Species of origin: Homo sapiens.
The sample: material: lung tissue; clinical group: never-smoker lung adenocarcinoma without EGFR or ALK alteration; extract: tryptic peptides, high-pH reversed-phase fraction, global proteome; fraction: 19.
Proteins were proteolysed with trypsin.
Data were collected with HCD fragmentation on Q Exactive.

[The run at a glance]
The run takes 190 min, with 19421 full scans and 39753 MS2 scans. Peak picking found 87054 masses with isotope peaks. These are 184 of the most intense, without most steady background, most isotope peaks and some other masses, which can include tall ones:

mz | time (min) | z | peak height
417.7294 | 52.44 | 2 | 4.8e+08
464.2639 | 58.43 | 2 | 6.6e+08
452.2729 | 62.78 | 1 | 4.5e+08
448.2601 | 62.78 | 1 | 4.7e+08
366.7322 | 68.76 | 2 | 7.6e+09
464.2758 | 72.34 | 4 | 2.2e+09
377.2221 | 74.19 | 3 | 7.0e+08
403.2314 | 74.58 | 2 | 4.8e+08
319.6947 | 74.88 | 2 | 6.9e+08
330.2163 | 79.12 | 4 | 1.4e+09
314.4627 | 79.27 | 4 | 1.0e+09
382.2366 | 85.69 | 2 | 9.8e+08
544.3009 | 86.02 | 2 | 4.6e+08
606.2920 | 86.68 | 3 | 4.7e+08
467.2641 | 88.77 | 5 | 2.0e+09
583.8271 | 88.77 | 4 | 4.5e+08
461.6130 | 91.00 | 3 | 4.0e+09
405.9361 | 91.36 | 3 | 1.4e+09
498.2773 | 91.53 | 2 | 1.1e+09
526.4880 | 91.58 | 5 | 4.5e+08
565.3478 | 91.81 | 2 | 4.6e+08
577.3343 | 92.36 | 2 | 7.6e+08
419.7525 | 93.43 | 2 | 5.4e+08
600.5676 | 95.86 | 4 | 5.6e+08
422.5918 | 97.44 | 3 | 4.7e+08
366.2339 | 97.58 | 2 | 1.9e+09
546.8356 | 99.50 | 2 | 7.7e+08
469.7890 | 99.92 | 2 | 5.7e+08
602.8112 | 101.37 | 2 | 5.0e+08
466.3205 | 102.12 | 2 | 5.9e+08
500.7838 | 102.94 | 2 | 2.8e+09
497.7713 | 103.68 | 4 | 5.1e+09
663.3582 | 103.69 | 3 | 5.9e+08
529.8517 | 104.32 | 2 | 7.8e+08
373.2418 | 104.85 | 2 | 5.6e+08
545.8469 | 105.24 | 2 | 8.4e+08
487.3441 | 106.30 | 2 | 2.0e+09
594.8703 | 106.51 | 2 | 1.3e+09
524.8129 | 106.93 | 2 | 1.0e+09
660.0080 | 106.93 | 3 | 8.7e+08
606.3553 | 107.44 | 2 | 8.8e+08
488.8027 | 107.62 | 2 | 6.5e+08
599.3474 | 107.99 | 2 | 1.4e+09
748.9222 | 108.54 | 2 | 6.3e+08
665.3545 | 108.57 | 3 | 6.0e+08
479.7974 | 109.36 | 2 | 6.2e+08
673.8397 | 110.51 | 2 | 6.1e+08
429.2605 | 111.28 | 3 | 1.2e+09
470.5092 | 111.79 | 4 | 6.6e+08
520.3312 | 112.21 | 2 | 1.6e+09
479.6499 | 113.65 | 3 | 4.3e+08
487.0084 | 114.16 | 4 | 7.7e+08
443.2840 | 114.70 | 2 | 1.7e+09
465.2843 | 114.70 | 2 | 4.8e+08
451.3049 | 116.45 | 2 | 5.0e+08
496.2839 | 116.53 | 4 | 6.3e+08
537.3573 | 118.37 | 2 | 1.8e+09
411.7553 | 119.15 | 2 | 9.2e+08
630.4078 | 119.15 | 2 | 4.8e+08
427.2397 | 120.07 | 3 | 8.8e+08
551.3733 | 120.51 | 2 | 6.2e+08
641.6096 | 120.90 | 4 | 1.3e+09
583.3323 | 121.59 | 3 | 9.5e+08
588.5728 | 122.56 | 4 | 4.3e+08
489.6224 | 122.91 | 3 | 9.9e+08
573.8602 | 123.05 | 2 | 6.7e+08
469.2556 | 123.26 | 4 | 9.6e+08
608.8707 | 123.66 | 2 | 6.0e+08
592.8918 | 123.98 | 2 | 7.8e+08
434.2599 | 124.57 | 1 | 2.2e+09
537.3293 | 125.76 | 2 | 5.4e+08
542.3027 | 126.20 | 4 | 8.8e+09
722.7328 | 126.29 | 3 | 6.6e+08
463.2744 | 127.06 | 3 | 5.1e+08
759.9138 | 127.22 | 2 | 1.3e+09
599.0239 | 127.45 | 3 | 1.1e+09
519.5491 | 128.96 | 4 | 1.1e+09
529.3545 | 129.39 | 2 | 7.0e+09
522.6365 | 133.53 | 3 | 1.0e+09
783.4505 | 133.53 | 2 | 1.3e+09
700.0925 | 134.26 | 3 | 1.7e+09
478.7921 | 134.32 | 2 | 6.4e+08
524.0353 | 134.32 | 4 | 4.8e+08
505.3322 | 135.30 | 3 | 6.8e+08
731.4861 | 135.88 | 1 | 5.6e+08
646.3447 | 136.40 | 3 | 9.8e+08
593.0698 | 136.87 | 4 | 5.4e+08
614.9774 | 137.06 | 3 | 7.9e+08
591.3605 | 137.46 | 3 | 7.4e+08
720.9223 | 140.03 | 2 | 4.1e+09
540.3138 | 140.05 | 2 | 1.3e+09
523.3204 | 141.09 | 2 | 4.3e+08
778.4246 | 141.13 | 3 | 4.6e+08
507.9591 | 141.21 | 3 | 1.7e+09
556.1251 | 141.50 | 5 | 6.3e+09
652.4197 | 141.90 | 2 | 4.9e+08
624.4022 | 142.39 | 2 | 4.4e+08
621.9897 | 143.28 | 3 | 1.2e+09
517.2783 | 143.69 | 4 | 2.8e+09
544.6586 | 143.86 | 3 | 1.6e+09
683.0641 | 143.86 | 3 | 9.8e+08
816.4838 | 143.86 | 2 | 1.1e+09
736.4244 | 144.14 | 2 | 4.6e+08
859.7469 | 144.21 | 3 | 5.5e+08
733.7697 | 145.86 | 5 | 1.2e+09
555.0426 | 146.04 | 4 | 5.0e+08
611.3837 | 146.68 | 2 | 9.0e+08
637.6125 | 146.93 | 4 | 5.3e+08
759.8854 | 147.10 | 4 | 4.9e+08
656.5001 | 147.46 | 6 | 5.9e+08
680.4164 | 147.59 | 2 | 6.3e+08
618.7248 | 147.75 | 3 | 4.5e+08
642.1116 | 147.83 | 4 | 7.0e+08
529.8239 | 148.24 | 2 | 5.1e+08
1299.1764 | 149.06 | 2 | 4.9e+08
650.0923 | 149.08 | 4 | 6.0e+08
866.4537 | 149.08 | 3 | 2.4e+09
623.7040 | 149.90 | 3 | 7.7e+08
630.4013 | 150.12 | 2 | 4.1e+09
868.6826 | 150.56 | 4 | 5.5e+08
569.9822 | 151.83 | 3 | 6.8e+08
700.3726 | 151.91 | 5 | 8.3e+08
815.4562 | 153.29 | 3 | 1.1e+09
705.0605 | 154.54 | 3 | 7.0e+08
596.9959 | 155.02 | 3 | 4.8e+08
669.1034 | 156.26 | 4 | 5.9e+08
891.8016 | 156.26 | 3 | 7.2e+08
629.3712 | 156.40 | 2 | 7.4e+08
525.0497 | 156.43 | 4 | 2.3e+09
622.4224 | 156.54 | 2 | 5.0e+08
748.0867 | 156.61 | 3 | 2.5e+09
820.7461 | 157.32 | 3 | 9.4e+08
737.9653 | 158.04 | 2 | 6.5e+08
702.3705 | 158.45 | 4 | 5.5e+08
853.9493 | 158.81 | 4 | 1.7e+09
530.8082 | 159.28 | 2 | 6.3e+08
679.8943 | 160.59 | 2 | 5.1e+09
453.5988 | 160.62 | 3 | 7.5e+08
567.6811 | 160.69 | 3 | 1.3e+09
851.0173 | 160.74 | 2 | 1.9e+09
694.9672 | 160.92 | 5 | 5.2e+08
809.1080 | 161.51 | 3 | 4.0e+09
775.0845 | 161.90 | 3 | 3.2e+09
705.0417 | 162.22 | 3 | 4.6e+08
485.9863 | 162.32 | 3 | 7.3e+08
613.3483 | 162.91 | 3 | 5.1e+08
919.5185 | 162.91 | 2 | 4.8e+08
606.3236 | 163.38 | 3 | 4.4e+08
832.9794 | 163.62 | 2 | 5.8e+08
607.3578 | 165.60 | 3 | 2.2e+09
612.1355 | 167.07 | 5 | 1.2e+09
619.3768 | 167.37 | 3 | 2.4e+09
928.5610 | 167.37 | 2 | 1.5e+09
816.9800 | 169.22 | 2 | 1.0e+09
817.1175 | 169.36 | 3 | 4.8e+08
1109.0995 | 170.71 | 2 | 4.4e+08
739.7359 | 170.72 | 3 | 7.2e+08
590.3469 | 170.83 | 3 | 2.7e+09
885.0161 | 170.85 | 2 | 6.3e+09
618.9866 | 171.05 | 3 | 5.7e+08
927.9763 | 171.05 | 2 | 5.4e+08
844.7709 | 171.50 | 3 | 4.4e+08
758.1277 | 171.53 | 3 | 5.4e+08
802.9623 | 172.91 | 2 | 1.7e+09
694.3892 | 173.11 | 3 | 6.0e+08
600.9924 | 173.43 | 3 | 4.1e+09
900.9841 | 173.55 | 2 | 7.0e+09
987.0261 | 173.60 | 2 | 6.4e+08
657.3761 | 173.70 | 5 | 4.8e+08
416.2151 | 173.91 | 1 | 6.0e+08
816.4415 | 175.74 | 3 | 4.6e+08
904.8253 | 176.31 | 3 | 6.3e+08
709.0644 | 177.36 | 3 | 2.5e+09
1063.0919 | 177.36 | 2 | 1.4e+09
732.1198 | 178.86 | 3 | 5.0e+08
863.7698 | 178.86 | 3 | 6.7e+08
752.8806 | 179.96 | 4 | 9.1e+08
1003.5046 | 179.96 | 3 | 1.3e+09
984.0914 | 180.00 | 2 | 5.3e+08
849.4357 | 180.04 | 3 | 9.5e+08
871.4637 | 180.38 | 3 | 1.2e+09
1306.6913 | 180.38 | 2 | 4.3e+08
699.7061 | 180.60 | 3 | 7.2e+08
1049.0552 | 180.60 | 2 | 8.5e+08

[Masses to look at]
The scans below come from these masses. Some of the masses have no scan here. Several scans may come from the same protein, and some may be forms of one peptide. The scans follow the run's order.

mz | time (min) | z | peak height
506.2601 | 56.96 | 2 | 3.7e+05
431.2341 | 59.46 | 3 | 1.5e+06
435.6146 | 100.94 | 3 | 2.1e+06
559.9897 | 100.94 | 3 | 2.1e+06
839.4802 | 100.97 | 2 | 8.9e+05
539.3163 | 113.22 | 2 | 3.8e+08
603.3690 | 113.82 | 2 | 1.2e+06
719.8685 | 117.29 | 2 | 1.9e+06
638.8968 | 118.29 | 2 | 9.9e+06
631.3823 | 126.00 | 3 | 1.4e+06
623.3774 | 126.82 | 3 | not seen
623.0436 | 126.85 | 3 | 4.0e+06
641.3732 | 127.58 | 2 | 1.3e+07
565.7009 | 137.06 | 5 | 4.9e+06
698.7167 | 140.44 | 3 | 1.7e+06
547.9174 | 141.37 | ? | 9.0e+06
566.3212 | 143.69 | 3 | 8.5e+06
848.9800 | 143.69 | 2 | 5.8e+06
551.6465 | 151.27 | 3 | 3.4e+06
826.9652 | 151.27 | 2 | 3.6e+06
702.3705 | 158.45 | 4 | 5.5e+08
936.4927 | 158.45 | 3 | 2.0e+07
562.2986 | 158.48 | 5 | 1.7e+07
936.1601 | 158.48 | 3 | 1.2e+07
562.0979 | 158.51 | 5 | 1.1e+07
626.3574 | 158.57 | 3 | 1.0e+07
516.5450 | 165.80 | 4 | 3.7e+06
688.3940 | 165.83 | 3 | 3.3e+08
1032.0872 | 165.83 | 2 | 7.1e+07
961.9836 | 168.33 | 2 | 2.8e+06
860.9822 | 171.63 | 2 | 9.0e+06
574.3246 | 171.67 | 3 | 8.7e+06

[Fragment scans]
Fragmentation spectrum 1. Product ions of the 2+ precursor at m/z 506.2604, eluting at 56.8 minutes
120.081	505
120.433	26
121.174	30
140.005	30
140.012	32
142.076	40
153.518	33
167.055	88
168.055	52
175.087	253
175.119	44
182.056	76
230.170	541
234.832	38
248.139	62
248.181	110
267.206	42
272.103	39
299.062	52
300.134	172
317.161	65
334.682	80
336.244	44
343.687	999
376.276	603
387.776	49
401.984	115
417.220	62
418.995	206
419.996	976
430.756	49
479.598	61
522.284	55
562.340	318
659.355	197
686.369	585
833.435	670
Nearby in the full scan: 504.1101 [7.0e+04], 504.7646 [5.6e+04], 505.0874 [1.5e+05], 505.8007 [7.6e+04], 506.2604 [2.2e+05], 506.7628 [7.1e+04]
Matched peaks: nothing assigned
Top hit: no peptide assigned

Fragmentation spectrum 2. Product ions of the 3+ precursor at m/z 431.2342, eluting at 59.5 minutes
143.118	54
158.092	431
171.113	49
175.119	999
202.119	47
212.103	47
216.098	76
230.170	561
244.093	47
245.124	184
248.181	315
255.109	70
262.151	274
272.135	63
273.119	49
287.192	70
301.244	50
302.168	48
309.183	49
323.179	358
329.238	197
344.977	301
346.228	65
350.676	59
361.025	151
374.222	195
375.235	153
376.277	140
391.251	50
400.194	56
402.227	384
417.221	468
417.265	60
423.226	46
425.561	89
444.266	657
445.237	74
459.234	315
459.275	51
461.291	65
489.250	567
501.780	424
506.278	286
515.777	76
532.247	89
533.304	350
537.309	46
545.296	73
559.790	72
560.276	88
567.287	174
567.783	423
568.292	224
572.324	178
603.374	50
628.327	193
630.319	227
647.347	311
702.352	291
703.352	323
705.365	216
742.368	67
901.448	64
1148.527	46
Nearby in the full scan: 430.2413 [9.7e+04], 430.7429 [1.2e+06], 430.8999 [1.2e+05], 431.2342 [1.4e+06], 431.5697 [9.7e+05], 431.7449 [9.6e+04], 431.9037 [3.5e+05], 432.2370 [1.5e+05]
Matched peaks:
* 175.12 = y1 +R
* 262.15 = y2 +S
* 375.24 = y3 +L
* 533.30 = y5 +TG
* 647.35 = y6 +N
* 402.23 = y7++ +R
* 287.19 = b1 +(tmt)-G
* 374.22 = b2 +S
* 489.25 = b3 +D
* 323.18 = b4++ +R
* 459.23 = b7++ +NTG
* 515.78 = b8++ +L
* 158.09 = y1-NH3
* 245.12 = y2-NH3
* 630.32 = y6-NH3
* 901.45 = y8-NH3
* 628.33 = b4-NH3
* 742.37 = b5-NH3
* 346.23 = a2
* 425.56 = parent-NH3+++
* 143.12 = internal GL-CO
* 171.11 = internal GL
* 216.10 = internal NT
* 255.11 = internal NTG-H2O
* 272.14 = internal DR
* 273.12 = internal NTG
* 230.17 = intact tag
Top hit: (tmt)-GSDRNTGLSR - high, 99%

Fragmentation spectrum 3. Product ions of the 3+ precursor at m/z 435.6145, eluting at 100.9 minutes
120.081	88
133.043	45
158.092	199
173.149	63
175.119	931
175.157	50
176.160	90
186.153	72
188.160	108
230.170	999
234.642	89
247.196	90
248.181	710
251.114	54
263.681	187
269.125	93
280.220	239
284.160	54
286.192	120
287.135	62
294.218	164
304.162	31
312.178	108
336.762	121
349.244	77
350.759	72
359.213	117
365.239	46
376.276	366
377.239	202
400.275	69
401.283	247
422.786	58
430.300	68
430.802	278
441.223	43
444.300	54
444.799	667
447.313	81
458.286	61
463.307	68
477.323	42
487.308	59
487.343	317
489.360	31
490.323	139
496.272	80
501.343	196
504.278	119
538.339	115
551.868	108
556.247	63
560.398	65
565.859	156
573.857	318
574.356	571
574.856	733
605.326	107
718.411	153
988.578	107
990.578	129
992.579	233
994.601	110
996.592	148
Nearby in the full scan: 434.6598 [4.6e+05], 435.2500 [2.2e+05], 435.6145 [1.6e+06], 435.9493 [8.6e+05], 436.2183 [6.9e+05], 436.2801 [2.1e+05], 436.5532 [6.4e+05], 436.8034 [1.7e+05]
Matched peaks:
* 175.12 = y1 +R
* 304.16 = y2 +E
* 504.28 = y4 +SL
* 605.33 = y5 +T
* 718.41 = y6 +L
* 294.22 = b1++ +(tmt)-K(tmt)
* 350.76 = b2++ +L
* 401.28 = b3++ +T
* 444.80 = b4++ +S
* 501.34 = b5++ +L
* 565.86 = b6++ +E
* 158.09 = y1-NH3
* 287.14 = y2-NH3
* 230.17 = intact tag
Top hit: (tmt)-K(tmt)LTSLER - high, 99%

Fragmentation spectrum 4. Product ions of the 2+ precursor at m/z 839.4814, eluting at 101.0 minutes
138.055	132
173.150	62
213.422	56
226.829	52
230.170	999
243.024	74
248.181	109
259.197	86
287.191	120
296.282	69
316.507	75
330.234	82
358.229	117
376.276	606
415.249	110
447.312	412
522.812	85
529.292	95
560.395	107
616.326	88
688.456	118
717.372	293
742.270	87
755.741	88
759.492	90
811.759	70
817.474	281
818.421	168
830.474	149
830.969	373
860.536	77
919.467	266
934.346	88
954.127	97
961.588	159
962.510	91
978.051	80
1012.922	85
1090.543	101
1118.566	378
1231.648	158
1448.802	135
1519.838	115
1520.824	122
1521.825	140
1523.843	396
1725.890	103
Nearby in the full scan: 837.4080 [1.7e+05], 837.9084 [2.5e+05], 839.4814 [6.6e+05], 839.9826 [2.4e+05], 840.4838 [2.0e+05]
Matched peaks:
* 376.28 = y1 +K(tmt)
* 447.31 = y2 +A
* 560.40 = y3 +L
* 688.46 = y4 +Q
* 759.49 = y5 +A
* 860.54 = y6 +T
* 961.59 = y7 +T
* 287.19 = b1 +(tmt)-G
* 358.23 = b2 +A
* 415.25 = b3 +G
* 529.29 = b4 +N
* 616.33 = b5 +S
* 717.37 = b6 +T
* 818.42 = b7 +T
* 919.47 = b8 +T
* 1118.57 = b10 +AQ
* 1231.65 = b11 +L
* 522.81 = y8-H2O++
* 259.20 = a1
* 330.23 = a2
* 830.47 = parent-H2O++
* 830.97 = parent-NH3++
* 230.17 = intact tag
Top hit: (tmt)-GAGNSTTTAQLAK(tmt) - high, 99%

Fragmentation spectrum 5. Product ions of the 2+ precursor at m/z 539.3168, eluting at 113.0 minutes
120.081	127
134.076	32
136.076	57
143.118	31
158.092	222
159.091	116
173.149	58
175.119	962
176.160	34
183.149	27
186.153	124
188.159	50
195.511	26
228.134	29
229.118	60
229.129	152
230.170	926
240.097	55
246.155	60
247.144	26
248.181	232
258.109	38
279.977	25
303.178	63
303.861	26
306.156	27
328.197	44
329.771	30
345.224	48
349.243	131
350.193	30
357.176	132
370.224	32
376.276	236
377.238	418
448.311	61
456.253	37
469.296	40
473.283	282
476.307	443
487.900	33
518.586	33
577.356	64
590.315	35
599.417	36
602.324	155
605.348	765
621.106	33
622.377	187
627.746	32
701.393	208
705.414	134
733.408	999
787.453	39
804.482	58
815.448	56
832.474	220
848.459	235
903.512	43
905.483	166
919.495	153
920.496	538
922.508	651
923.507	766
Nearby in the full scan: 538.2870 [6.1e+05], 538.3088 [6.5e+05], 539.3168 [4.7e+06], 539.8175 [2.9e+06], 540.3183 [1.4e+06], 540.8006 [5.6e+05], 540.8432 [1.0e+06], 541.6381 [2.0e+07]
Matched peaks:
* 175.12 = y1 +R
* 246.16 = y2 +A
* 345.22 = y3 +V
* 473.28 = y4 +Q
* 602.32 = y5 +E
* 701.39 = y6 +V
* 377.24 = b1 +(tmt)-F
* 476.31 = b2 +V
* 605.35 = b3 +E
* 733.41 = b4 +Q
* 832.47 = b5 +V
* 903.51 = b6 +A
* 158.09 = y1-NH3
* 229.13 = y2-NH3
* 328.20 = y3-NH3
* 456.25 = y4-NH3
* 815.45 = b5-NH3
* 349.24 = a1
* 448.31 = a2
* 577.36 = a3
* 705.41 = a4
* 804.48 = a5
* 228.13 = internal QV
* 229.12 = internal VE
* 240.10 = internal EQ-H2O
* 258.11 = internal EQ
* 357.18 = internal VEQ
* 120.08 = F immonium
* 230.17 = intact tag
Top hit: (tmt)-FVEQVAR - high, 99%

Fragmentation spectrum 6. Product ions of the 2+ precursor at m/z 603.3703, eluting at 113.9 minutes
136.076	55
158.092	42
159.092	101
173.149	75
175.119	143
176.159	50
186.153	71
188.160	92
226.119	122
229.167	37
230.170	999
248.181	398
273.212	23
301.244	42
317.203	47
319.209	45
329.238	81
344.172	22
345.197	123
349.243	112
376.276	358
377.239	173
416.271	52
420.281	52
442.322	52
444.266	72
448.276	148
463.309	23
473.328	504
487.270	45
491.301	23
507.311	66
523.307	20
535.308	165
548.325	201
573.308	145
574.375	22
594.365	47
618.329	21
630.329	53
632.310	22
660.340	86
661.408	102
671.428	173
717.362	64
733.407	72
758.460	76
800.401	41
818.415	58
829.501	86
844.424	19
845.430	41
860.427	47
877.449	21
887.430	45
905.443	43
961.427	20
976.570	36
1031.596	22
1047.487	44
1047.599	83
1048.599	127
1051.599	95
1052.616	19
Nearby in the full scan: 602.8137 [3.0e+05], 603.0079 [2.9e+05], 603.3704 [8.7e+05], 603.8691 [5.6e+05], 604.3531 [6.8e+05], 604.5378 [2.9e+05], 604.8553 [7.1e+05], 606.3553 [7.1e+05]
Matched peaks:
* 376.28 = y1 +K(tmt)
* 473.33 = y2 +P
* 574.38 = y3 +T
* 671.43 = y4 +P
* 758.46 = y5 +S
* 829.50 = y6 +A
* 377.24 = b1 +(tmt)-F
* 448.28 = b2 +A
* 535.31 = b3 +S
* 733.41 = b5 +PT
* 349.24 = a1
* 420.28 = a2
* 507.31 = a3
* 594.37 = parent-H2O++
* 230.17 = intact tag
Top hit: (tmt)-FASPTPK(tmt) - high, 99%
Probable second peptide in the scan: (tmt)-DVESPSWR, charge 2, m/z 602.81; its peaks: y1 175.12, b2 444.27, b3 573.31, b4 660.34, b6 844.42, y7 860.43

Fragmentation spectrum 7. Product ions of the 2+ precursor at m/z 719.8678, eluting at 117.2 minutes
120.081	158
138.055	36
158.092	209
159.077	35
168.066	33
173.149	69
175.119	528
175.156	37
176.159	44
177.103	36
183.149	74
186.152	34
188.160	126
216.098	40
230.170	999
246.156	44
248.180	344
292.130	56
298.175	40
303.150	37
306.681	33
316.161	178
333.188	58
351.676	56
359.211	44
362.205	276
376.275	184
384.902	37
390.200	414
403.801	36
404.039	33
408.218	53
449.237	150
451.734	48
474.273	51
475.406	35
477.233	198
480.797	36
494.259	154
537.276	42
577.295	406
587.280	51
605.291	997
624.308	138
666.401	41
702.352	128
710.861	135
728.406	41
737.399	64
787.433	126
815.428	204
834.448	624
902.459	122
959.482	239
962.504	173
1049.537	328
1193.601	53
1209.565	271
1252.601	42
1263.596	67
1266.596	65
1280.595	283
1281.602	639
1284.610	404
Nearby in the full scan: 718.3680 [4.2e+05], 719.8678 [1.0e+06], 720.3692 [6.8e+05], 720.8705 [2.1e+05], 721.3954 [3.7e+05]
Matched peaks:
* 175.12 = y1 +R
* 246.16 = y2 +A
* 333.19 = y3 +S
* 537.28 = y5 +GF
* 624.31 = y6 +S
* 737.40 = y7 +L
* 834.45 = y8 +P
* 962.50 = y9 +Q
* 1049.54 = y10 +S
* 390.20 = b1 +(tmt)-C(cam)
* 477.23 = b2 +S
* 605.29 = b3 +Q
* 702.35 = b4 +P
* 815.43 = b5 +L
* 902.46 = b6 +S
* 959.48 = b7 +G
* 158.09 = y1-NH3
* 316.16 = y3-NH3
* 587.28 = b3-H2O
* 362.21 = a1
* 449.24 = a2
* 577.30 = a3
* 787.43 = a5
* 710.86 = parent-H2O++
* 159.08 = internal SA
* 216.10 = internal SQ
* 292.13 = internal SGF
* 298.18 = internal PLS
* 120.08 = F immonium
* 230.17 = intact tag
Top hit: (tmt)-C(cam)SQPLSGFSAR - high, 99%

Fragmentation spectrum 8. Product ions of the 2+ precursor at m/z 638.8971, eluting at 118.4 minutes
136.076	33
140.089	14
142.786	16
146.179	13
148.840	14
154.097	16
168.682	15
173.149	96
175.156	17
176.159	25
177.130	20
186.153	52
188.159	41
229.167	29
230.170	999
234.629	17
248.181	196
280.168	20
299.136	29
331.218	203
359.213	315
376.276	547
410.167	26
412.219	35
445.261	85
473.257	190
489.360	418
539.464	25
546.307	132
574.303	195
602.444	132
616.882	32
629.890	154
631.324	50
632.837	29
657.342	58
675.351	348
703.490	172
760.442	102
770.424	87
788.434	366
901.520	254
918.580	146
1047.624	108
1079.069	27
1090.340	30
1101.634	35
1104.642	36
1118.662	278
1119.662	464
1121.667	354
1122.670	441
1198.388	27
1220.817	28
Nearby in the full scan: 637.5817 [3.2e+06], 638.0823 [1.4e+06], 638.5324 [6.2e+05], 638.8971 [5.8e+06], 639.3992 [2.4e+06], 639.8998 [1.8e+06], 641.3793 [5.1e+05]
Matched peaks:
* 376.28 = y1 +K(tmt)
* 489.36 = y2 +L
* 602.44 = y3 +L
* 703.49 = y4 +T
* 918.58 = y6 +NT
* 359.21 = b1 +(tmt)-E
* 473.26 = b2 +N
* 574.30 = b3 +T
* 675.35 = b4 +T
* 788.43 = b5 +L
* 901.52 = b6 +L
* 657.34 = b4-H2O
* 770.42 = b5-H2O
* 331.22 = a1
* 445.26 = a2
* 546.31 = a3
* 760.44 = a5
* 629.89 = parent-H2O++
* 230.17 = intact tag
Top hit: (tmt)-ENTTLLK(tmt) - high, 99%

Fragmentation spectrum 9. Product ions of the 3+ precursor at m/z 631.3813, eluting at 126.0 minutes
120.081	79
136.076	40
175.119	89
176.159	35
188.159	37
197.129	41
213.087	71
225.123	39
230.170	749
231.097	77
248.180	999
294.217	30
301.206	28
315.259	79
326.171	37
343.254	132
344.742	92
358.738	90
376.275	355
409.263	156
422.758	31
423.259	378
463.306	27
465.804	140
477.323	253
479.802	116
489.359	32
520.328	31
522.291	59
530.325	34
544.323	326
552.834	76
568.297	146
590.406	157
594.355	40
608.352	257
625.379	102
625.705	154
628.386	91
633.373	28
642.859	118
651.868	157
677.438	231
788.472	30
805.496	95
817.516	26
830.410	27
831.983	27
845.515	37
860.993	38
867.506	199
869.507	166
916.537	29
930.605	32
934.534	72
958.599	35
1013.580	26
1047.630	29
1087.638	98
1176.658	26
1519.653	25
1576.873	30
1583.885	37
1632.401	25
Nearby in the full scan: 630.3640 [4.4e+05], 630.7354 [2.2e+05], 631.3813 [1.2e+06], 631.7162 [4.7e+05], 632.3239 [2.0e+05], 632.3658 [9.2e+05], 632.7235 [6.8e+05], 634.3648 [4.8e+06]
Matched peaks:
* 376.28 = y1 +K(tmt)
* 477.32 = y2 +T
* 590.41 = y3 +L
* 677.44 = y4 +S
* 805.50 = y5 +Q
* 934.53 = y6 +E
* 1047.63 = y7 +I
* 1176.66 = y8 +E
* 294.22 = b1++ +(tmt)-K(tmt)
* 358.74 = b2++ +E
* 845.52 = b3 +E
* 423.26 = b3++
* 958.60 = b4 +I
* 479.80 = b4++
* 1087.64 = b5 +E
* 544.32 = b5++
* 608.35 = b6++ +Q
* 651.87 = b7++ +S
* 788.47 = y5-NH3
* 642.86 = b7-H2O++
* 817.52 = a3
* 930.61 = a4
* 625.38 = parent-H2O+++
* 625.71 = parent-NH3+++
* 230.17 = intact tag
Top hit: (tmt)-K(tmt)EEIEQSLTK(tmt) - high, 99%

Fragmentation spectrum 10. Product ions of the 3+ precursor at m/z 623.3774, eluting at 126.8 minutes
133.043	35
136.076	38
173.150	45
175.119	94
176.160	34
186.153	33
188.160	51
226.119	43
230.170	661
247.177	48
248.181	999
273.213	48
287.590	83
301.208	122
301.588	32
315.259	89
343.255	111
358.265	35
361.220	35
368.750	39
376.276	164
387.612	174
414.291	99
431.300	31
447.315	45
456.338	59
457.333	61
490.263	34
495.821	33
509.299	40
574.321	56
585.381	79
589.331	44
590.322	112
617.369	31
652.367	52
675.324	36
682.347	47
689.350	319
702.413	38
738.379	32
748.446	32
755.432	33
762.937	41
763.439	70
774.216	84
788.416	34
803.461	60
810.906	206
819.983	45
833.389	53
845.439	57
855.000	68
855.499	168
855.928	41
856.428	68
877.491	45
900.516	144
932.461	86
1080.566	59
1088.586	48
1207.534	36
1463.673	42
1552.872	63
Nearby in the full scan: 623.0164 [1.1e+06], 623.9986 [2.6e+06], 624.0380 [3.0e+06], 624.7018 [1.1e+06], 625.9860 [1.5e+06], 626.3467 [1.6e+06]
Matched peaks:
* 376.28 = y1 +K(tmt)
* 431.30 = y3++ +QK(tmt)
* 495.82 = y4++ +E
* 762.94 = y8++
* 343.26 = b1 +(tmt)-I
* 456.34 = b2 +L
* 585.38 = b3 +E
* 748.45 = b4 +Y
* 877.49 = b5 +E
* 358.27 = y1-H2O
* 315.26 = a1
* 617.37 = parent-NH3+++
* 136.08 = Y immonium
* 230.17 = intact tag
* 763.44 = y8++ 13C
Top hit: (tmt)-ILEYEEQK(tmt)K(tmt) with an M+1 precursor - fairly high, 90%

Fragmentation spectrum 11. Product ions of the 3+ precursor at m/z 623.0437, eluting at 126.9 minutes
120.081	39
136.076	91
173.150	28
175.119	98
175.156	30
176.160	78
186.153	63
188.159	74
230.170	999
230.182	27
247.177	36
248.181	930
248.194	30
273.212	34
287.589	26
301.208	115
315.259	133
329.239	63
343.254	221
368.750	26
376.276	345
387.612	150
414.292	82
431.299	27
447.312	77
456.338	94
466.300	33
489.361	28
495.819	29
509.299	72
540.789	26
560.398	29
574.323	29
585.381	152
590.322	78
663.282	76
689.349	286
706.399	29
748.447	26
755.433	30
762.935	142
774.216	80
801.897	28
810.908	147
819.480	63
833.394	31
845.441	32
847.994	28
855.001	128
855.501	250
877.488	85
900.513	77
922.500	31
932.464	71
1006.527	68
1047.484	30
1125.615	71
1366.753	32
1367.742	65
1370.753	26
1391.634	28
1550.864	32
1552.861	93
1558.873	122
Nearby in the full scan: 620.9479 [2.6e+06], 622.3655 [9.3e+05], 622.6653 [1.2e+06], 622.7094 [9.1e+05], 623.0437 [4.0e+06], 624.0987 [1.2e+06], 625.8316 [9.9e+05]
Matched peaks:
* 376.28 = y1 +K(tmt)
* 431.30 = y3++ +QK(tmt)
* 495.82 = y4++ +E
* 706.40 = y7++ +EYE
* 762.94 = y8++ +L
* 343.25 = b1 +(tmt)-I
* 456.34 = b2 +L
* 585.38 = b3 +E
* 748.45 = b4 +Y
* 877.49 = b5 +E
* 1006.53 = b6 +E
* 315.26 = a1
* 136.08 = Y immonium
* 230.17 = intact tag
Top hit: (tmt)-ILEYEEQK(tmt)K(tmt) - high, 99%

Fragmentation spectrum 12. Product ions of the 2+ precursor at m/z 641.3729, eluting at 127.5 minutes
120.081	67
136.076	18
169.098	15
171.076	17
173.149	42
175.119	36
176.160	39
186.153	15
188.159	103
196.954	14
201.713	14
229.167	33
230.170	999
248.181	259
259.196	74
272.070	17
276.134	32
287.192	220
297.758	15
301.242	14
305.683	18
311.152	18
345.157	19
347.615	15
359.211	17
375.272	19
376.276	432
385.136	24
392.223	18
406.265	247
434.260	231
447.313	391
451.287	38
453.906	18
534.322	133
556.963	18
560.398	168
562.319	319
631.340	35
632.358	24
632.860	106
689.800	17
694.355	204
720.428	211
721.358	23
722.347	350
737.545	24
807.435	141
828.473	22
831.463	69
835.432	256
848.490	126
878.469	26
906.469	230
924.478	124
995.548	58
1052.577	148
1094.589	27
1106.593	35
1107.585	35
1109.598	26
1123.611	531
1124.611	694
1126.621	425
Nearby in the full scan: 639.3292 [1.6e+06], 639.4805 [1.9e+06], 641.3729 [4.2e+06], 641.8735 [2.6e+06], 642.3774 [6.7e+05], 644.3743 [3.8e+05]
Matched peaks:
* 376.28 = y1 +K(tmt)
* 447.31 = y2 +A
* 560.40 = y3 +L
* 720.43 = y4 +C(cam)
* 848.49 = y5 +Q
* 995.55 = y6 +F
* 287.19 = b1 +(tmt)-G
* 434.26 = b2 +F
* 562.32 = b3 +Q
* 722.35 = b4 +C(cam)
* 835.43 = b5 +L
* 906.47 = b6 +A
* 831.46 = y5-NH3
* 259.20 = a1
* 406.27 = a2
* 534.32 = a3
* 694.36 = a4
* 807.44 = a5
* 878.47 = a6
* 632.86 = parent-NH3++
* 276.13 = internal FQ
* 345.16 = internal C(cam)LA
* 120.08 = F immonium
* 230.17 = intact tag
Top hit: (tmt)-GFQC(cam)LAK(tmt) - high, 99%

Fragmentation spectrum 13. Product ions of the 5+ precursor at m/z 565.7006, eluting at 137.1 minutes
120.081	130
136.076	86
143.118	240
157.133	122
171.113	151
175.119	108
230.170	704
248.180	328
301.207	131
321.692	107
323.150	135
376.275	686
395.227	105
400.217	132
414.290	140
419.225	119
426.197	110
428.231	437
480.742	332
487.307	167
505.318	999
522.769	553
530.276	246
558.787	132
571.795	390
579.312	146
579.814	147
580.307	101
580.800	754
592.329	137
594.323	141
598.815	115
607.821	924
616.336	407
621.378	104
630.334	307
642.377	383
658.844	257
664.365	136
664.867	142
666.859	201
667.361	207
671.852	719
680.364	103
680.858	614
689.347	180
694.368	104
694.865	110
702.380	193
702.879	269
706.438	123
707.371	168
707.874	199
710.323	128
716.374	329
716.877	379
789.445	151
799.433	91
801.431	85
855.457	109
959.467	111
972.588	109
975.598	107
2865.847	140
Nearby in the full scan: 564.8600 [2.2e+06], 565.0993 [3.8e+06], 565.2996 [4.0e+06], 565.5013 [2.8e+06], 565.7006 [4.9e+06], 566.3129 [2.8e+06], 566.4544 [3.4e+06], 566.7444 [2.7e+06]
Matched peaks:
* 376.28 = y1 +K(tmt)
* 505.32 = y2 +E
* 642.38 = y3 +H
* 321.69 = y3++
* 789.45 = y4 +F
* 395.23 = y4++
* 301.21 = b1 +(tmt)-A
* 414.29 = b2 +L
* 689.35 = b4 +C(cam)D
* 480.74 = b6++ +RD
* 530.28 = b7++ +V
* 580.80 = b8++ +T
* 630.33 = b9++ +V
* 680.86 = b10++ +T
* 716.37 = b11++ +A
* 801.43 = b13++ +IG
* 487.31 = y2-H2O
* 571.80 = b8-H2O++
* 671.85 = b10-H2O++
* 707.37 = b11-H2O++
* 143.12 = internal IG-CO
* 171.11 = internal IG
* 120.08 = F immonium
* 230.17 = intact tag
* 707.87 = b11-H2O++ 13C
* 716.88 = b11++ 13C
Top hit: (tmt)-ALC(cam)DRDVTVTAIGIGDM(ox)FHEK(tmt) with an M+2 precursor - high, 99%

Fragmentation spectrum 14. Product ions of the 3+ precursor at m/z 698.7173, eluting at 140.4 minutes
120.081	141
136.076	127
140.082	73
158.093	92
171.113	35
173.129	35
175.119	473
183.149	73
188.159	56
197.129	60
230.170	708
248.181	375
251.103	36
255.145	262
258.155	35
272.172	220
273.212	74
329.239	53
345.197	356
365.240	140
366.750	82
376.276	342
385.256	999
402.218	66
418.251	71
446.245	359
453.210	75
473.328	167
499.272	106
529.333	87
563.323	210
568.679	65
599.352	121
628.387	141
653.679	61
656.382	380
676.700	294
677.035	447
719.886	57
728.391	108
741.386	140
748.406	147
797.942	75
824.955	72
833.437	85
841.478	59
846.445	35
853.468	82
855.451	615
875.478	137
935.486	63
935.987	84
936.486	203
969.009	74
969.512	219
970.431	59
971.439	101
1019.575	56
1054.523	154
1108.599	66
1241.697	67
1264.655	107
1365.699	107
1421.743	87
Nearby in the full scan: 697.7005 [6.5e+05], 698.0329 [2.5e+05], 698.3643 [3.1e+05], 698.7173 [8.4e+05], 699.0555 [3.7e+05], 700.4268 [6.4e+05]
Matched peaks:
* 175.12 = y1 +R
* 272.17 = y2 +P
* 385.26 = y3 +I
* 599.35 = y5 +VD
* 728.39 = y6 +E
* 841.48 = y7 +I
* 563.32 = y9++ +RQ
* 719.89 = y12++ +PTD
* 824.96 = y14++ +PI
* 875.48 = y15++ +T
* 345.20 = b1 +(tmt)-D
* 446.25 = b2 +T
* 656.38 = b4 +PI
* 969.51 = b7 +PTD
* 748.41 = b11++
* 797.94 = b12++ +V
* 855.45 = b13++ +D
* 158.09 = y1-NH3
* 255.15 = y2-NH3
* 1421.74 = y12-NH3
* 846.45 = b13-H2O++
* 418.25 = a2
* 628.39 = a4
* 230.17 = intact tag
Top hit: (tmt)-DTPIPTDRQIEVDIPR - high, 99%

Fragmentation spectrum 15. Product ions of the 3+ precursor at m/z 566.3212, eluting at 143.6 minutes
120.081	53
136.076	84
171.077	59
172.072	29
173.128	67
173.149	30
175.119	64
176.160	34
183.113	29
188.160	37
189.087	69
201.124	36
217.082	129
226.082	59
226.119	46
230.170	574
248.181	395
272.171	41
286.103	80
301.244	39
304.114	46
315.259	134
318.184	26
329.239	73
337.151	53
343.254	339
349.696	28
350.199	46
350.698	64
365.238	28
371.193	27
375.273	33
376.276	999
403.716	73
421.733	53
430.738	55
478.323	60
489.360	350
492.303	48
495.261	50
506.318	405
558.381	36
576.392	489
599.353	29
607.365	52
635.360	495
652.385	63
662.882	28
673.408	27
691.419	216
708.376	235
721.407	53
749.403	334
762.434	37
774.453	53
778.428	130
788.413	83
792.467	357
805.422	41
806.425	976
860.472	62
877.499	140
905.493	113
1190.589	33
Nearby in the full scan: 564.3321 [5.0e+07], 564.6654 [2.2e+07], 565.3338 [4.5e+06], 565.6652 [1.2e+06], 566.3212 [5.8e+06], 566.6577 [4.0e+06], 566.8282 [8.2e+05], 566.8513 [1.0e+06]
Matched peaks:
* 376.28 = y1 +K(tmt)
* 489.36 = y2 +L
* 576.39 = y3 +S
* 691.42 = y4 +D
* 792.47 = y5 +T
* 343.25 = b1 +(tmt)-L
* 506.32 = b2 +Y
* 635.36 = b3 +E
* 749.40 = b4 +N
* 806.43 = b5 +G
* 905.49 = b6 +V
* 558.38 = y3-H2O
* 673.41 = y4-H2O
* 774.45 = y5-H2O
* 788.41 = b5-H2O
* 1190.59 = b9-H2O
* 315.26 = a1
* 478.32 = a2
* 607.37 = a3
* 721.41 = a4
* 778.43 = a5
* 877.50 = a6
* 172.07 = internal NG
* 173.13 = internal VT-CO
* 183.11 = internal VT-H2O
* 189.09 = internal TD-CO
* 201.12 = internal VT
* 217.08 = internal TD
* 286.10 = internal TDS-H2O
* 304.11 = internal TDS
* 136.08 = Y immonium
* 230.17 = intact tag
Top hit: (tmt)-LYENGVTDSLK(tmt) - high, 99%

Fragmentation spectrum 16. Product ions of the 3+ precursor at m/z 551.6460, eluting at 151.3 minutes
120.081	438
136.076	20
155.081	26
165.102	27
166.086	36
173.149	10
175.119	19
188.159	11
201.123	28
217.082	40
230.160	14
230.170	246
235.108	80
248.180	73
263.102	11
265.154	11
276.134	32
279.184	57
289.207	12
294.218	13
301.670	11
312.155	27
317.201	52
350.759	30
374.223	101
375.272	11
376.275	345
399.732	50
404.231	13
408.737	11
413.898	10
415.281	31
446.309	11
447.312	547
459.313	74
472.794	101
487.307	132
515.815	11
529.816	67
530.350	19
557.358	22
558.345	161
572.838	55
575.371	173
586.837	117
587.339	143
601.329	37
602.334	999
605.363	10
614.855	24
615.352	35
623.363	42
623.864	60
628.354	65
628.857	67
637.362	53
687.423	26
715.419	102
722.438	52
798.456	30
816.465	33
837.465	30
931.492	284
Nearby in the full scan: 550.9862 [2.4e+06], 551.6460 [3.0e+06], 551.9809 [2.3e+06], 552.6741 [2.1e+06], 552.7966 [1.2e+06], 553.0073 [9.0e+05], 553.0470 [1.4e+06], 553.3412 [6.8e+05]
Matched peaks:
* 376.28 = y1 +K(tmt)
* 447.31 = y2 +A
* 575.37 = y3 +Q
* 722.44 = y4 +F
* 837.47 = y5 +D
* 317.20 = b1 +(tmt)-S
* 374.22 = b2 +G
* 487.31 = b3 +I
* 602.33 = b4 +D
* 715.42 = b5 +I
* 816.47 = b6 +T
* 931.49 = b7 +D
* 557.36 = y3-H2O
* 558.35 = y3-NH3
* 798.46 = b6-H2O
* 289.21 = a1
* 459.31 = a3
* 687.42 = a5
* 217.08 = internal TD
* 235.11 = internal DF-CO
* 263.10 = internal DF
* 276.13 = internal FQ
* 120.08 = F immonium
* 230.17 = intact tag
Top hit: (tmt)-SGIDITDFQAK(tmt) - high, 99%

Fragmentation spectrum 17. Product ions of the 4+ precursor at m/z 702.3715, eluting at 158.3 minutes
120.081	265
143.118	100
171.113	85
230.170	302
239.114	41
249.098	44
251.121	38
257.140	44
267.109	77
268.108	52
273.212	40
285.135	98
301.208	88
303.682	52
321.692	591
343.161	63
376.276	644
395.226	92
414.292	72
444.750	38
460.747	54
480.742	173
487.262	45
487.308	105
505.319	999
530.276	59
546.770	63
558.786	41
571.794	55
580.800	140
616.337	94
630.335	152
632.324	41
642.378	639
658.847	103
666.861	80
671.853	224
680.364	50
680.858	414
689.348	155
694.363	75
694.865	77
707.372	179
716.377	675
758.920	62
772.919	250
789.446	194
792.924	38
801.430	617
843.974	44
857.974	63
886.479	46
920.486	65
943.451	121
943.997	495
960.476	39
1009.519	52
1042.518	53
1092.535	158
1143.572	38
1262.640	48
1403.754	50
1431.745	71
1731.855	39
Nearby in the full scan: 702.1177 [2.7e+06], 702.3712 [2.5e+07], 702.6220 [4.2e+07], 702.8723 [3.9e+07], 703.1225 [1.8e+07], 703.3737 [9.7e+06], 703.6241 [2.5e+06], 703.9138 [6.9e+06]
Matched peaks:
* 376.28 = y1 +K(tmt)
* 505.32 = y2 +E
* 642.38 = y3 +H
* 321.69 = y3++
* 789.45 = y4 +F
* 395.23 = y4++
* 920.49 = y5 +M
* 460.75 = y5++
* 1092.54 = y7 +GD
* 546.77 = y7++
* 1262.64 = y9 +GI
* 616.34 = y15+++
* 301.21 = b1 +(tmt)-A
* 414.29 = b2 +L
* 689.35 = b4 +C(cam)D
* 960.48 = b6 +RD
* 480.74 = b6++
* 530.28 = b7++ +V
* 580.80 = b8++ +T
* 630.34 = b9++ +V
* 680.86 = b10++ +T
* 1431.75 = b11 +A
* 716.38 = b11++
* 772.92 = b12++ +I
* 801.43 = b13++ +G
* 857.97 = b14++ +I
* 886.48 = b15++ +G
* 944.00 = b16++ +D
* 1009.52 = b17++ +M
* 487.31 = y2-H2O
* 943.45 = b6-NH3
* 1042.52 = b7-NH3
* 1143.57 = b8-NH3
* 571.79 = b8-H2O++
* 671.85 = b10-H2O++
* 707.37 = b11-H2O++
* 792.92 = b13-NH3++
* 273.21 = a1
* 1403.75 = a11
* 143.12 = internal IG-CO
* 171.11 = internal IG
* 239.11 = internal HE-CO
* 249.10 = internal HE-H2O
* 257.14 = internal FH-CO
* 267.11 = internal HE
* 285.14 = internal FH
* 343.16 = internal GIGD
* 120.08 = F immonium
* 230.17 = intact tag
Top hit: (tmt)-ALC(cam)DRDVTVTAIGIGDMFHEK(tmt) - high, 99%

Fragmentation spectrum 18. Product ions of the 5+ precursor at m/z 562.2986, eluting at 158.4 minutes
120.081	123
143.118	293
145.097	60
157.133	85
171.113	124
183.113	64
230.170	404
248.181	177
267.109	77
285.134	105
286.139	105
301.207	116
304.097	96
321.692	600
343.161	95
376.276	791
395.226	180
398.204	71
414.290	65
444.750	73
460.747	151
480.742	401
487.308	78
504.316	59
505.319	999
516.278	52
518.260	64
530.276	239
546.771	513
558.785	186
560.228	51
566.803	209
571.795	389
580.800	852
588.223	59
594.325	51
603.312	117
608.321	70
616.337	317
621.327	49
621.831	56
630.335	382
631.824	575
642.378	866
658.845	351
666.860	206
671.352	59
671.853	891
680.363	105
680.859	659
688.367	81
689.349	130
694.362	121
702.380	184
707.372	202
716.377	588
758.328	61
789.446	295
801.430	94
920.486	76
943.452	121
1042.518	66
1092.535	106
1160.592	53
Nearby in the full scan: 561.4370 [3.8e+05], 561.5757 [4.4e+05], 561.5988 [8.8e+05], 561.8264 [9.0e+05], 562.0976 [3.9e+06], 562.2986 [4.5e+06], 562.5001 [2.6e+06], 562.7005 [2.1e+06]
Matched peaks:
* 376.28 = y1 +K(tmt)
* 505.32 = y2 +E
* 642.38 = y3 +H
* 321.69 = y3++
* 789.45 = y4 +F
* 395.23 = y4++
* 920.49 = y5 +M
* 460.75 = y5++
* 518.26 = y6++ +D
* 1092.54 = y7 +G
* 546.77 = y7++
* 603.31 = y8++ +I
* 631.82 = y9++ +G
* 688.37 = y10++ +I
* 616.34 = y15+++
* 301.21 = b1 +(tmt)-A
* 414.29 = b2 +L
* 689.35 = b4 +C(cam)D
* 480.74 = b6++ +RD
* 530.28 = b7++ +V
* 1160.59 = b8 +T
* 580.80 = b8++
* 630.34 = b9++ +V
* 680.86 = b10++ +T
* 716.38 = b11++ +A
* 801.43 = b13++ +IG
* 487.31 = y2-H2O
* 943.45 = b6-NH3
* 1042.52 = b7-NH3
* 571.80 = b8-H2O++
* 621.33 = b9-H2O++
* 671.85 = b10-H2O++
* 707.37 = b11-H2O++
* 143.12 = internal IG-CO
* 171.11 = internal IG
* 267.11 = internal HE
* 285.13 = internal FH
* 286.14 = internal IGD
* 304.10 = internal GDM
* 343.16 = internal GIGD
* 120.08 = F immonium
* 230.17 = intact tag
* 621.83 = b9-H2O++ 13C
Top hit: (tmt)-ALC(cam)DRDVTVTAIGIGDMFHEK(tmt) with an M+1 precursor - high, 99%

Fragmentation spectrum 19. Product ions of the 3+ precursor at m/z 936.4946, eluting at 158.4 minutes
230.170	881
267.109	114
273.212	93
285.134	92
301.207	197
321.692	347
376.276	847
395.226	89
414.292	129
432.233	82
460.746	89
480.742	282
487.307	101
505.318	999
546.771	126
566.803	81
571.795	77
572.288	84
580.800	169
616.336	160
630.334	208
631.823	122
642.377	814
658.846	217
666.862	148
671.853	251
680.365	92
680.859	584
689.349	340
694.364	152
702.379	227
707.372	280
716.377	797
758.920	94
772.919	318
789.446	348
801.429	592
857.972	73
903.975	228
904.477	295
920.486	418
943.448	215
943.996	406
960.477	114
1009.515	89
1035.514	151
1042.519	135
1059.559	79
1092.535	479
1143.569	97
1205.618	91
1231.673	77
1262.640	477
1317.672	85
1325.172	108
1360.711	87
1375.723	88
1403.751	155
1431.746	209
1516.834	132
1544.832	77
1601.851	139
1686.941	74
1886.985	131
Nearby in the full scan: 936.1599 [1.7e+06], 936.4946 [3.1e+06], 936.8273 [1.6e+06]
Matched peaks:
* 376.28 = y1 +K(tmt)
* 505.32 = y2 +E
* 642.38 = y3 +H
* 321.69 = y3++
* 789.45 = y4 +F
* 395.23 = y4++
* 920.49 = y5 +M
* 460.75 = y5++
* 1035.51 = y6 +D
* 1092.54 = y7 +G
* 546.77 = y7++
* 1205.62 = y8 +I
* 1262.64 = y9 +G
* 631.82 = y9++
* 1375.72 = y10 +I
* 301.21 = b1 +(tmt)-A
* 414.29 = b2 +L
* 689.35 = b4 +C(cam)D
* 960.48 = b6 +RD
* 480.74 = b6++
* 580.80 = b8++ +VT
* 630.33 = b9++ +V
* 1360.71 = b10 +T
* 680.86 = b10++
* 1431.75 = b11 +A
* 716.38 = b11++
* 1544.83 = b12 +I
* 772.92 = b12++
* 1601.85 = b13 +G
* 801.43 = b13++
* 857.97 = b14++ +I
* 1886.99 = b16 +GD
* 944.00 = b16++
* 1009.52 = b17++ +M
* 487.31 = y2-H2O
* 943.45 = b6-NH3
* 1042.52 = b7-NH3
* 1143.57 = b8-NH3
* 571.80 = b8-H2O++
* 572.29 = b8-NH3++
* 671.85 = b10-H2O++
* 707.37 = b11-H2O++
* 273.21 = a1
* 1403.75 = a11
* 1516.83 = a12
* 267.11 = internal HE
* 285.13 = internal FH
* 230.17 = intact tag
Top hit: (tmt)-ALC(cam)DRDVTVTAIGIGDMFHEK(tmt) with an M+1 precursor - high, 99%

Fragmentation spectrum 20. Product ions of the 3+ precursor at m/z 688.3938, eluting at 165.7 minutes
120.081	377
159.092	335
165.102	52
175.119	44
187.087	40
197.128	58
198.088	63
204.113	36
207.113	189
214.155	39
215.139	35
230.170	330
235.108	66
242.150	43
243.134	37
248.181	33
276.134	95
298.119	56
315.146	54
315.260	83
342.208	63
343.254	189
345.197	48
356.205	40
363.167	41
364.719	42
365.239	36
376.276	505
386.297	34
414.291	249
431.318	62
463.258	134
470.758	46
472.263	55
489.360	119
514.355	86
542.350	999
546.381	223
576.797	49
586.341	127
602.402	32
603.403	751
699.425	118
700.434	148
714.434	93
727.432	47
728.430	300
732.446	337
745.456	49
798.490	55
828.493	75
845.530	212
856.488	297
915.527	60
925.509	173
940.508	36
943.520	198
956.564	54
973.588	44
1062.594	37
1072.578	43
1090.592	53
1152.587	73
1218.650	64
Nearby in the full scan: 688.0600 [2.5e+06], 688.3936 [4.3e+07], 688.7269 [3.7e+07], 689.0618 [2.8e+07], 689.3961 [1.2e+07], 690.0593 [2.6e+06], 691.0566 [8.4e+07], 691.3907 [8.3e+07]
Matched peaks:
* 376.28 = y1 +K(tmt)
* 489.36 = y2 +L
* 546.38 = y3 +G
* 603.40 = y4 +G
* 732.45 = y5 +E
* 845.53 = y6 +L
* 973.59 = y7 +Q
* 343.25 = b1 +(tmt)-I
* 414.29 = b2 +A
* 542.35 = b3 +Q
* 728.43 = b4 +W
* 856.49 = b5 +Q
* 943.52 = b6 +S
* 1090.59 = b7 +F
* 1218.65 = b8 +Q
* 714.43 = y5-H2O
* 956.56 = y7-NH3
* 925.51 = b6-H2O
* 1072.58 = b7-H2O
* 315.26 = a1
* 386.30 = a2
* 514.36 = a3
* 700.43 = a4
* 828.49 = a5
* 915.53 = a6
* 1062.59 = a7
* 207.11 = internal SF-CO
* 214.16 = internal QL-CO
* 215.14 = internal LE-CO
* 235.11 = internal SF
* 242.15 = internal QL
* 243.13 = internal LE
* 276.13 = internal FQ
* 315.15 = internal QW
* 363.17 = internal QSF
* 120.08 = F immonium
* 159.09 = W immonium
* 230.17 = intact tag
Top hit: (tmt)-IAQWQSFQLEGGLK(tmt) - high, 99%

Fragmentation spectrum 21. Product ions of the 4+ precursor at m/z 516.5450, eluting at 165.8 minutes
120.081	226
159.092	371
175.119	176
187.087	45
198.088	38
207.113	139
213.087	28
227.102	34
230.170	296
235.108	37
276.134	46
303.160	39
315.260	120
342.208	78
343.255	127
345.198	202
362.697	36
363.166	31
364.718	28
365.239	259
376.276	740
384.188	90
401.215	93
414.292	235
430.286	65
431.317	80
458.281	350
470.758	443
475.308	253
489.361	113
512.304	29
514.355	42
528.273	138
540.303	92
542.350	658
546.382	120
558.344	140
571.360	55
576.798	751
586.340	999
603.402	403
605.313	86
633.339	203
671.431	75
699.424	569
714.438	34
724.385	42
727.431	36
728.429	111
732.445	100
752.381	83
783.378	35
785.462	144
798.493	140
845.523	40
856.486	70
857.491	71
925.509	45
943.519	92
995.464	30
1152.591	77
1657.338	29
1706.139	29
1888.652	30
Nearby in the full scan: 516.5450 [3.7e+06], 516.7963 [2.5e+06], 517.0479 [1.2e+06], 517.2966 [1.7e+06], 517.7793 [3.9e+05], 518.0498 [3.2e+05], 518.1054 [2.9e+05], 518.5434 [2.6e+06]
Same neutral mass as scan 20, at another charge and at about the same time. Recurring here: that scan's b5, b6, y1, y2, y3, y4, y5 and y6.
Matched peaks:
* 376.28 = y1 +K(tmt)
* 489.36 = y2 +L
* 546.38 = y3 +G
* 603.40 = y4 +G
* 732.45 = y5 +E
* 845.52 = y6 +L
* 343.26 = b1 +(tmt)-I
* 414.29 = b2 +A
* 542.35 = b3 +Q
* 728.43 = b4 +W
* 856.49 = b5 +Q
* 943.52 = b6 +S
* 714.44 = y5-H2O
* 925.51 = b6-H2O
* 315.26 = a1
* 514.36 = a3
* 363.17 = internal QSF
* 120.08 = F immonium
* 159.09 = W immonium
* 230.17 = intact tag
* 857.49 = b5 13C
Top hit: (tmt)-IAQWQSFQLEGGLK(tmt) - high, 99%

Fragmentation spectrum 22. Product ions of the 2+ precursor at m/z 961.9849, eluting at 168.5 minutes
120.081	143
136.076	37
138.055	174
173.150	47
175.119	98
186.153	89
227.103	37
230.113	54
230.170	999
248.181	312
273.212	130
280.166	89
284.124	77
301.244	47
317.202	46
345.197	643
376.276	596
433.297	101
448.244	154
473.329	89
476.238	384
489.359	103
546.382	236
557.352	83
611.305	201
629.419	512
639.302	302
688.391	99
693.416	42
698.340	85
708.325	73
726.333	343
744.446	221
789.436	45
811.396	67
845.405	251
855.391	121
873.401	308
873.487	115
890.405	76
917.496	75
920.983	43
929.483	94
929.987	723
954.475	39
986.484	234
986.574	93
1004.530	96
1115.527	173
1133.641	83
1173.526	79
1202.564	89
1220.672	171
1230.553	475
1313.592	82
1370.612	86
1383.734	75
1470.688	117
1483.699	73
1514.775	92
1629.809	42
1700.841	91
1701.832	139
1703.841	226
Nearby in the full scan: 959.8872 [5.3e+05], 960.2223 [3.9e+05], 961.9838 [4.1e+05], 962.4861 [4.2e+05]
Matched peaks:
* 376.28 = y1 +K(tmt)
* 489.36 = y2 +L
* 546.38 = y3 +G
* 693.42 = y4 +M(ox)
* 345.20 = b1 +(tmt)-D
* 476.24 = b2 +M
* 639.30 = b3 +Y
* 726.33 = b4 +S
* 873.40 = b5 +F
* 986.48 = b6 +L
* 1115.53 = b7 +E
* 1230.55 = b8 +D
* 629.42 = y4-CH4SO
* 744.45 = y5-CH4SO
* 873.49 = y6-CH4SO
* 986.57 = y7-CH4SO
* 1133.64 = y8-CH4SO
* 1220.67 = y9-CH4SO
* 1383.73 = y10-CH4SO
* 1514.78 = y11-CH4SO
* 708.33 = b4-H2O
* 855.39 = b5-H2O
* 1313.59 = b9-CH4SO
* 1370.61 = b10-CH4SO
* 1483.70 = b11-CH4SO
* 317.20 = a1
* 448.24 = a2
* 611.31 = a3
* 698.34 = a4
* 845.41 = a5
* 1202.56 = a8
* 929.99 = parent-CH4SO++
* 120.08 = F immonium
* 136.08 = Y immonium
* 230.17 = intact tag
Top hit: (tmt)-DMYSFLEDM(ox)GLK(tmt) - high, 99%

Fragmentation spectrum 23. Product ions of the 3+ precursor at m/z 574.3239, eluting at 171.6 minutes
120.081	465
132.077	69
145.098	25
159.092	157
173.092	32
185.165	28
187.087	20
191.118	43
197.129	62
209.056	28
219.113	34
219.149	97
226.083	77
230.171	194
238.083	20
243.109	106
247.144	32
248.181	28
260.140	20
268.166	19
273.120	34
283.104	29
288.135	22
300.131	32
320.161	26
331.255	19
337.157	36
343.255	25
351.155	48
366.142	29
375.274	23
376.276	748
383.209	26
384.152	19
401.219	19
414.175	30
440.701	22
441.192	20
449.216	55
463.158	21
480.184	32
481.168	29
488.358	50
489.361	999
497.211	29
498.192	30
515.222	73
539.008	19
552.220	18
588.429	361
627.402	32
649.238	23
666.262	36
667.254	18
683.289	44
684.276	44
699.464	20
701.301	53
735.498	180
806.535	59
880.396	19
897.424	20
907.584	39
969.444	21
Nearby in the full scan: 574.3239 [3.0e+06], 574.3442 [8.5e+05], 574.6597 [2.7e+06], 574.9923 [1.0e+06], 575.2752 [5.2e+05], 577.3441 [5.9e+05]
Matched peaks:
* 376.28 = y1 +K(tmt)
* 489.36 = y2 +L
* 588.43 = y3 +V
* 735.50 = y4 +F
* 806.54 = y5 +A
* 907.58 = y6 +T
* 243.11 = b2 +NQ
* 300.13 = b3 +G
* 414.18 = b4 +N
* 515.22 = b5 +T
* 701.30 = b6 +W
* 226.08 = b2-NH3
* 283.10 = b3-NH3
* 497.21 = b5-H2O
* 498.19 = b5-NH3
* 683.29 = b6-H2O
* 684.28 = b6-NH3
* 897.42 = b8-H2O
* 969.44 = b9-NH3
* 145.10 = internal TA-CO
* 173.09 = internal TA
* 191.12 = internal AF-CO
* 219.11 = internal AF
* 219.15 = internal FV-CO
* 247.14 = internal FV
* 260.14 = internal TW-CO
* 273.12 = internal GNT
* 288.14 = internal TW
* 320.16 = internal TAF
* 383.21 = internal TWL-H2O
* 401.22 = internal TWL
* 120.08 = F immonium
* 159.09 = W immonium
* 230.17 = intact tag
Top hit: NQGNTWLTAFVLK(tmt) - high, 99%

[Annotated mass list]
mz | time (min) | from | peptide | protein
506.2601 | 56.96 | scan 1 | unknown | -
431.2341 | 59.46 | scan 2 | (tmt)-GSDRNTGLSR | LMOD1
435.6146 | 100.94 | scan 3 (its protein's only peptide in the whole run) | (tmt)-K(tmt)LTSLER | LRRC8C (rests on one peptide)
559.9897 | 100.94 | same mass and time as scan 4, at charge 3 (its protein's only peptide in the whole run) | (tmt)-GAGNSTTTAQLAK(tmt) | GPCPD1 (rests on one peptide)
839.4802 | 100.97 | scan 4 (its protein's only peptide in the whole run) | (tmt)-GAGNSTTTAQLAK(tmt) | GPCPD1 (rests on one peptide)
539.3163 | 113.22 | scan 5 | (tmt)-FVEQVAR | COL6A2
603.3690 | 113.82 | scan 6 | (tmt)-FASPTPK(tmt) | MYCBP2
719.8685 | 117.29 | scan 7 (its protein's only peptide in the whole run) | (tmt)-C(cam)SQPLSGFSAR | MTMR6 (rests on one peptide)
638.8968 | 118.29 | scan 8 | (tmt)-ENTTLLK(tmt) | LMOD1
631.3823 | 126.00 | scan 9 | (tmt)-K(tmt)EEIEQSLTK(tmt) | TRIM25
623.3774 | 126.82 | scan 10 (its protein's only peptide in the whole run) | (tmt)-ILEYEEQK(tmt)K(tmt) with an M+1 precursor | DENND2D (rests on one peptide)
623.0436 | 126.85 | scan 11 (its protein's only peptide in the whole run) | (tmt)-ILEYEEQK(tmt)K(tmt) | DENND2D (rests on one peptide)
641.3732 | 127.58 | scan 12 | (tmt)-GFQC(cam)LAK(tmt) | RBBP9
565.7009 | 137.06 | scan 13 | (tmt)-ALC(cam)DRDVTVTAIGIGDM(ox)FHEK(tmt) with an M+2 precursor | COL6A2
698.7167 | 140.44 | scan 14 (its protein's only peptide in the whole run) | (tmt)-DTPIPTDRQIEVDIPR | TBCK (rests on one peptide)
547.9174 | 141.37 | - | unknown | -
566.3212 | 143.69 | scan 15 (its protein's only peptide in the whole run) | (tmt)-LYENGVTDSLK(tmt) | CYP20A1 (rests on one peptide)
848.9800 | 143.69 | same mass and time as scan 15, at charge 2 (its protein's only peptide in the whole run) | (tmt)-LYENGVTDSLK(tmt) | CYP20A1 (rests on one peptide)
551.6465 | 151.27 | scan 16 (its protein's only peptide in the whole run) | (tmt)-SGIDITDFQAK(tmt) | NUP153 (rests on one peptide)
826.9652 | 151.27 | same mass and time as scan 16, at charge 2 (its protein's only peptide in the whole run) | (tmt)-SGIDITDFQAK(tmt) | NUP153 (rests on one peptide)
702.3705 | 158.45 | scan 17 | (tmt)-ALC(cam)DRDVTVTAIGIGDMFHEK(tmt) | COL6A2
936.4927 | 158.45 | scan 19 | (tmt)-ALC(cam)DRDVTVTAIGIGDMFHEK(tmt) with an M+1 precursor | COL6A2
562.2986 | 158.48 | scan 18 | (tmt)-ALC(cam)DRDVTVTAIGIGDMFHEK(tmt) with an M+1 precursor | COL6A2
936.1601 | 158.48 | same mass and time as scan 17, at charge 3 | (tmt)-ALC(cam)DRDVTVTAIGIGDMFHEK(tmt) | COL6A2
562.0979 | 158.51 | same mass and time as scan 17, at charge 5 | (tmt)-ALC(cam)DRDVTVTAIGIGDMFHEK(tmt) | COL6A2
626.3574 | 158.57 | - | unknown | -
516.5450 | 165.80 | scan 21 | (tmt)-IAQWQSFQLEGGLK(tmt) | A2M
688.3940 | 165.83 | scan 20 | (tmt)-IAQWQSFQLEGGLK(tmt) | A2M
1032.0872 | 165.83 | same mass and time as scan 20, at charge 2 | (tmt)-IAQWQSFQLEGGLK(tmt) | A2M
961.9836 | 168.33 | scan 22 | (tmt)-DMYSFLEDM(ox)GLK(tmt) | A2M
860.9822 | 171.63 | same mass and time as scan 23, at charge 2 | NQGNTWLTAFVLK(tmt) | A2M (or a close relative)
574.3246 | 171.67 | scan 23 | NQGNTWLTAFVLK(tmt) | A2M (or a close relative)

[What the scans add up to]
- Scans 2 and 8: 2 peptides of Leiomodin-1 (LMOD1, P29536). These scans cover residues 193-202 and 443-449 of its 600 residues.
- Scans 5, 13, 17, 18 and 19: 2 peptides of Collagen alpha-2(VI) chain (COL6A2, P12110). These scans cover residues 746-766 and 855-861 of its 1019 residues.
- Scans 20, 21, 22 and 23: 3 peptides of Alpha-2-macroglobulin (A2M, P01023). These scans cover residues 175-188, 665-676 and 1035-1047 of its 1474 residues. 1 of the peptides could also come from a close relative.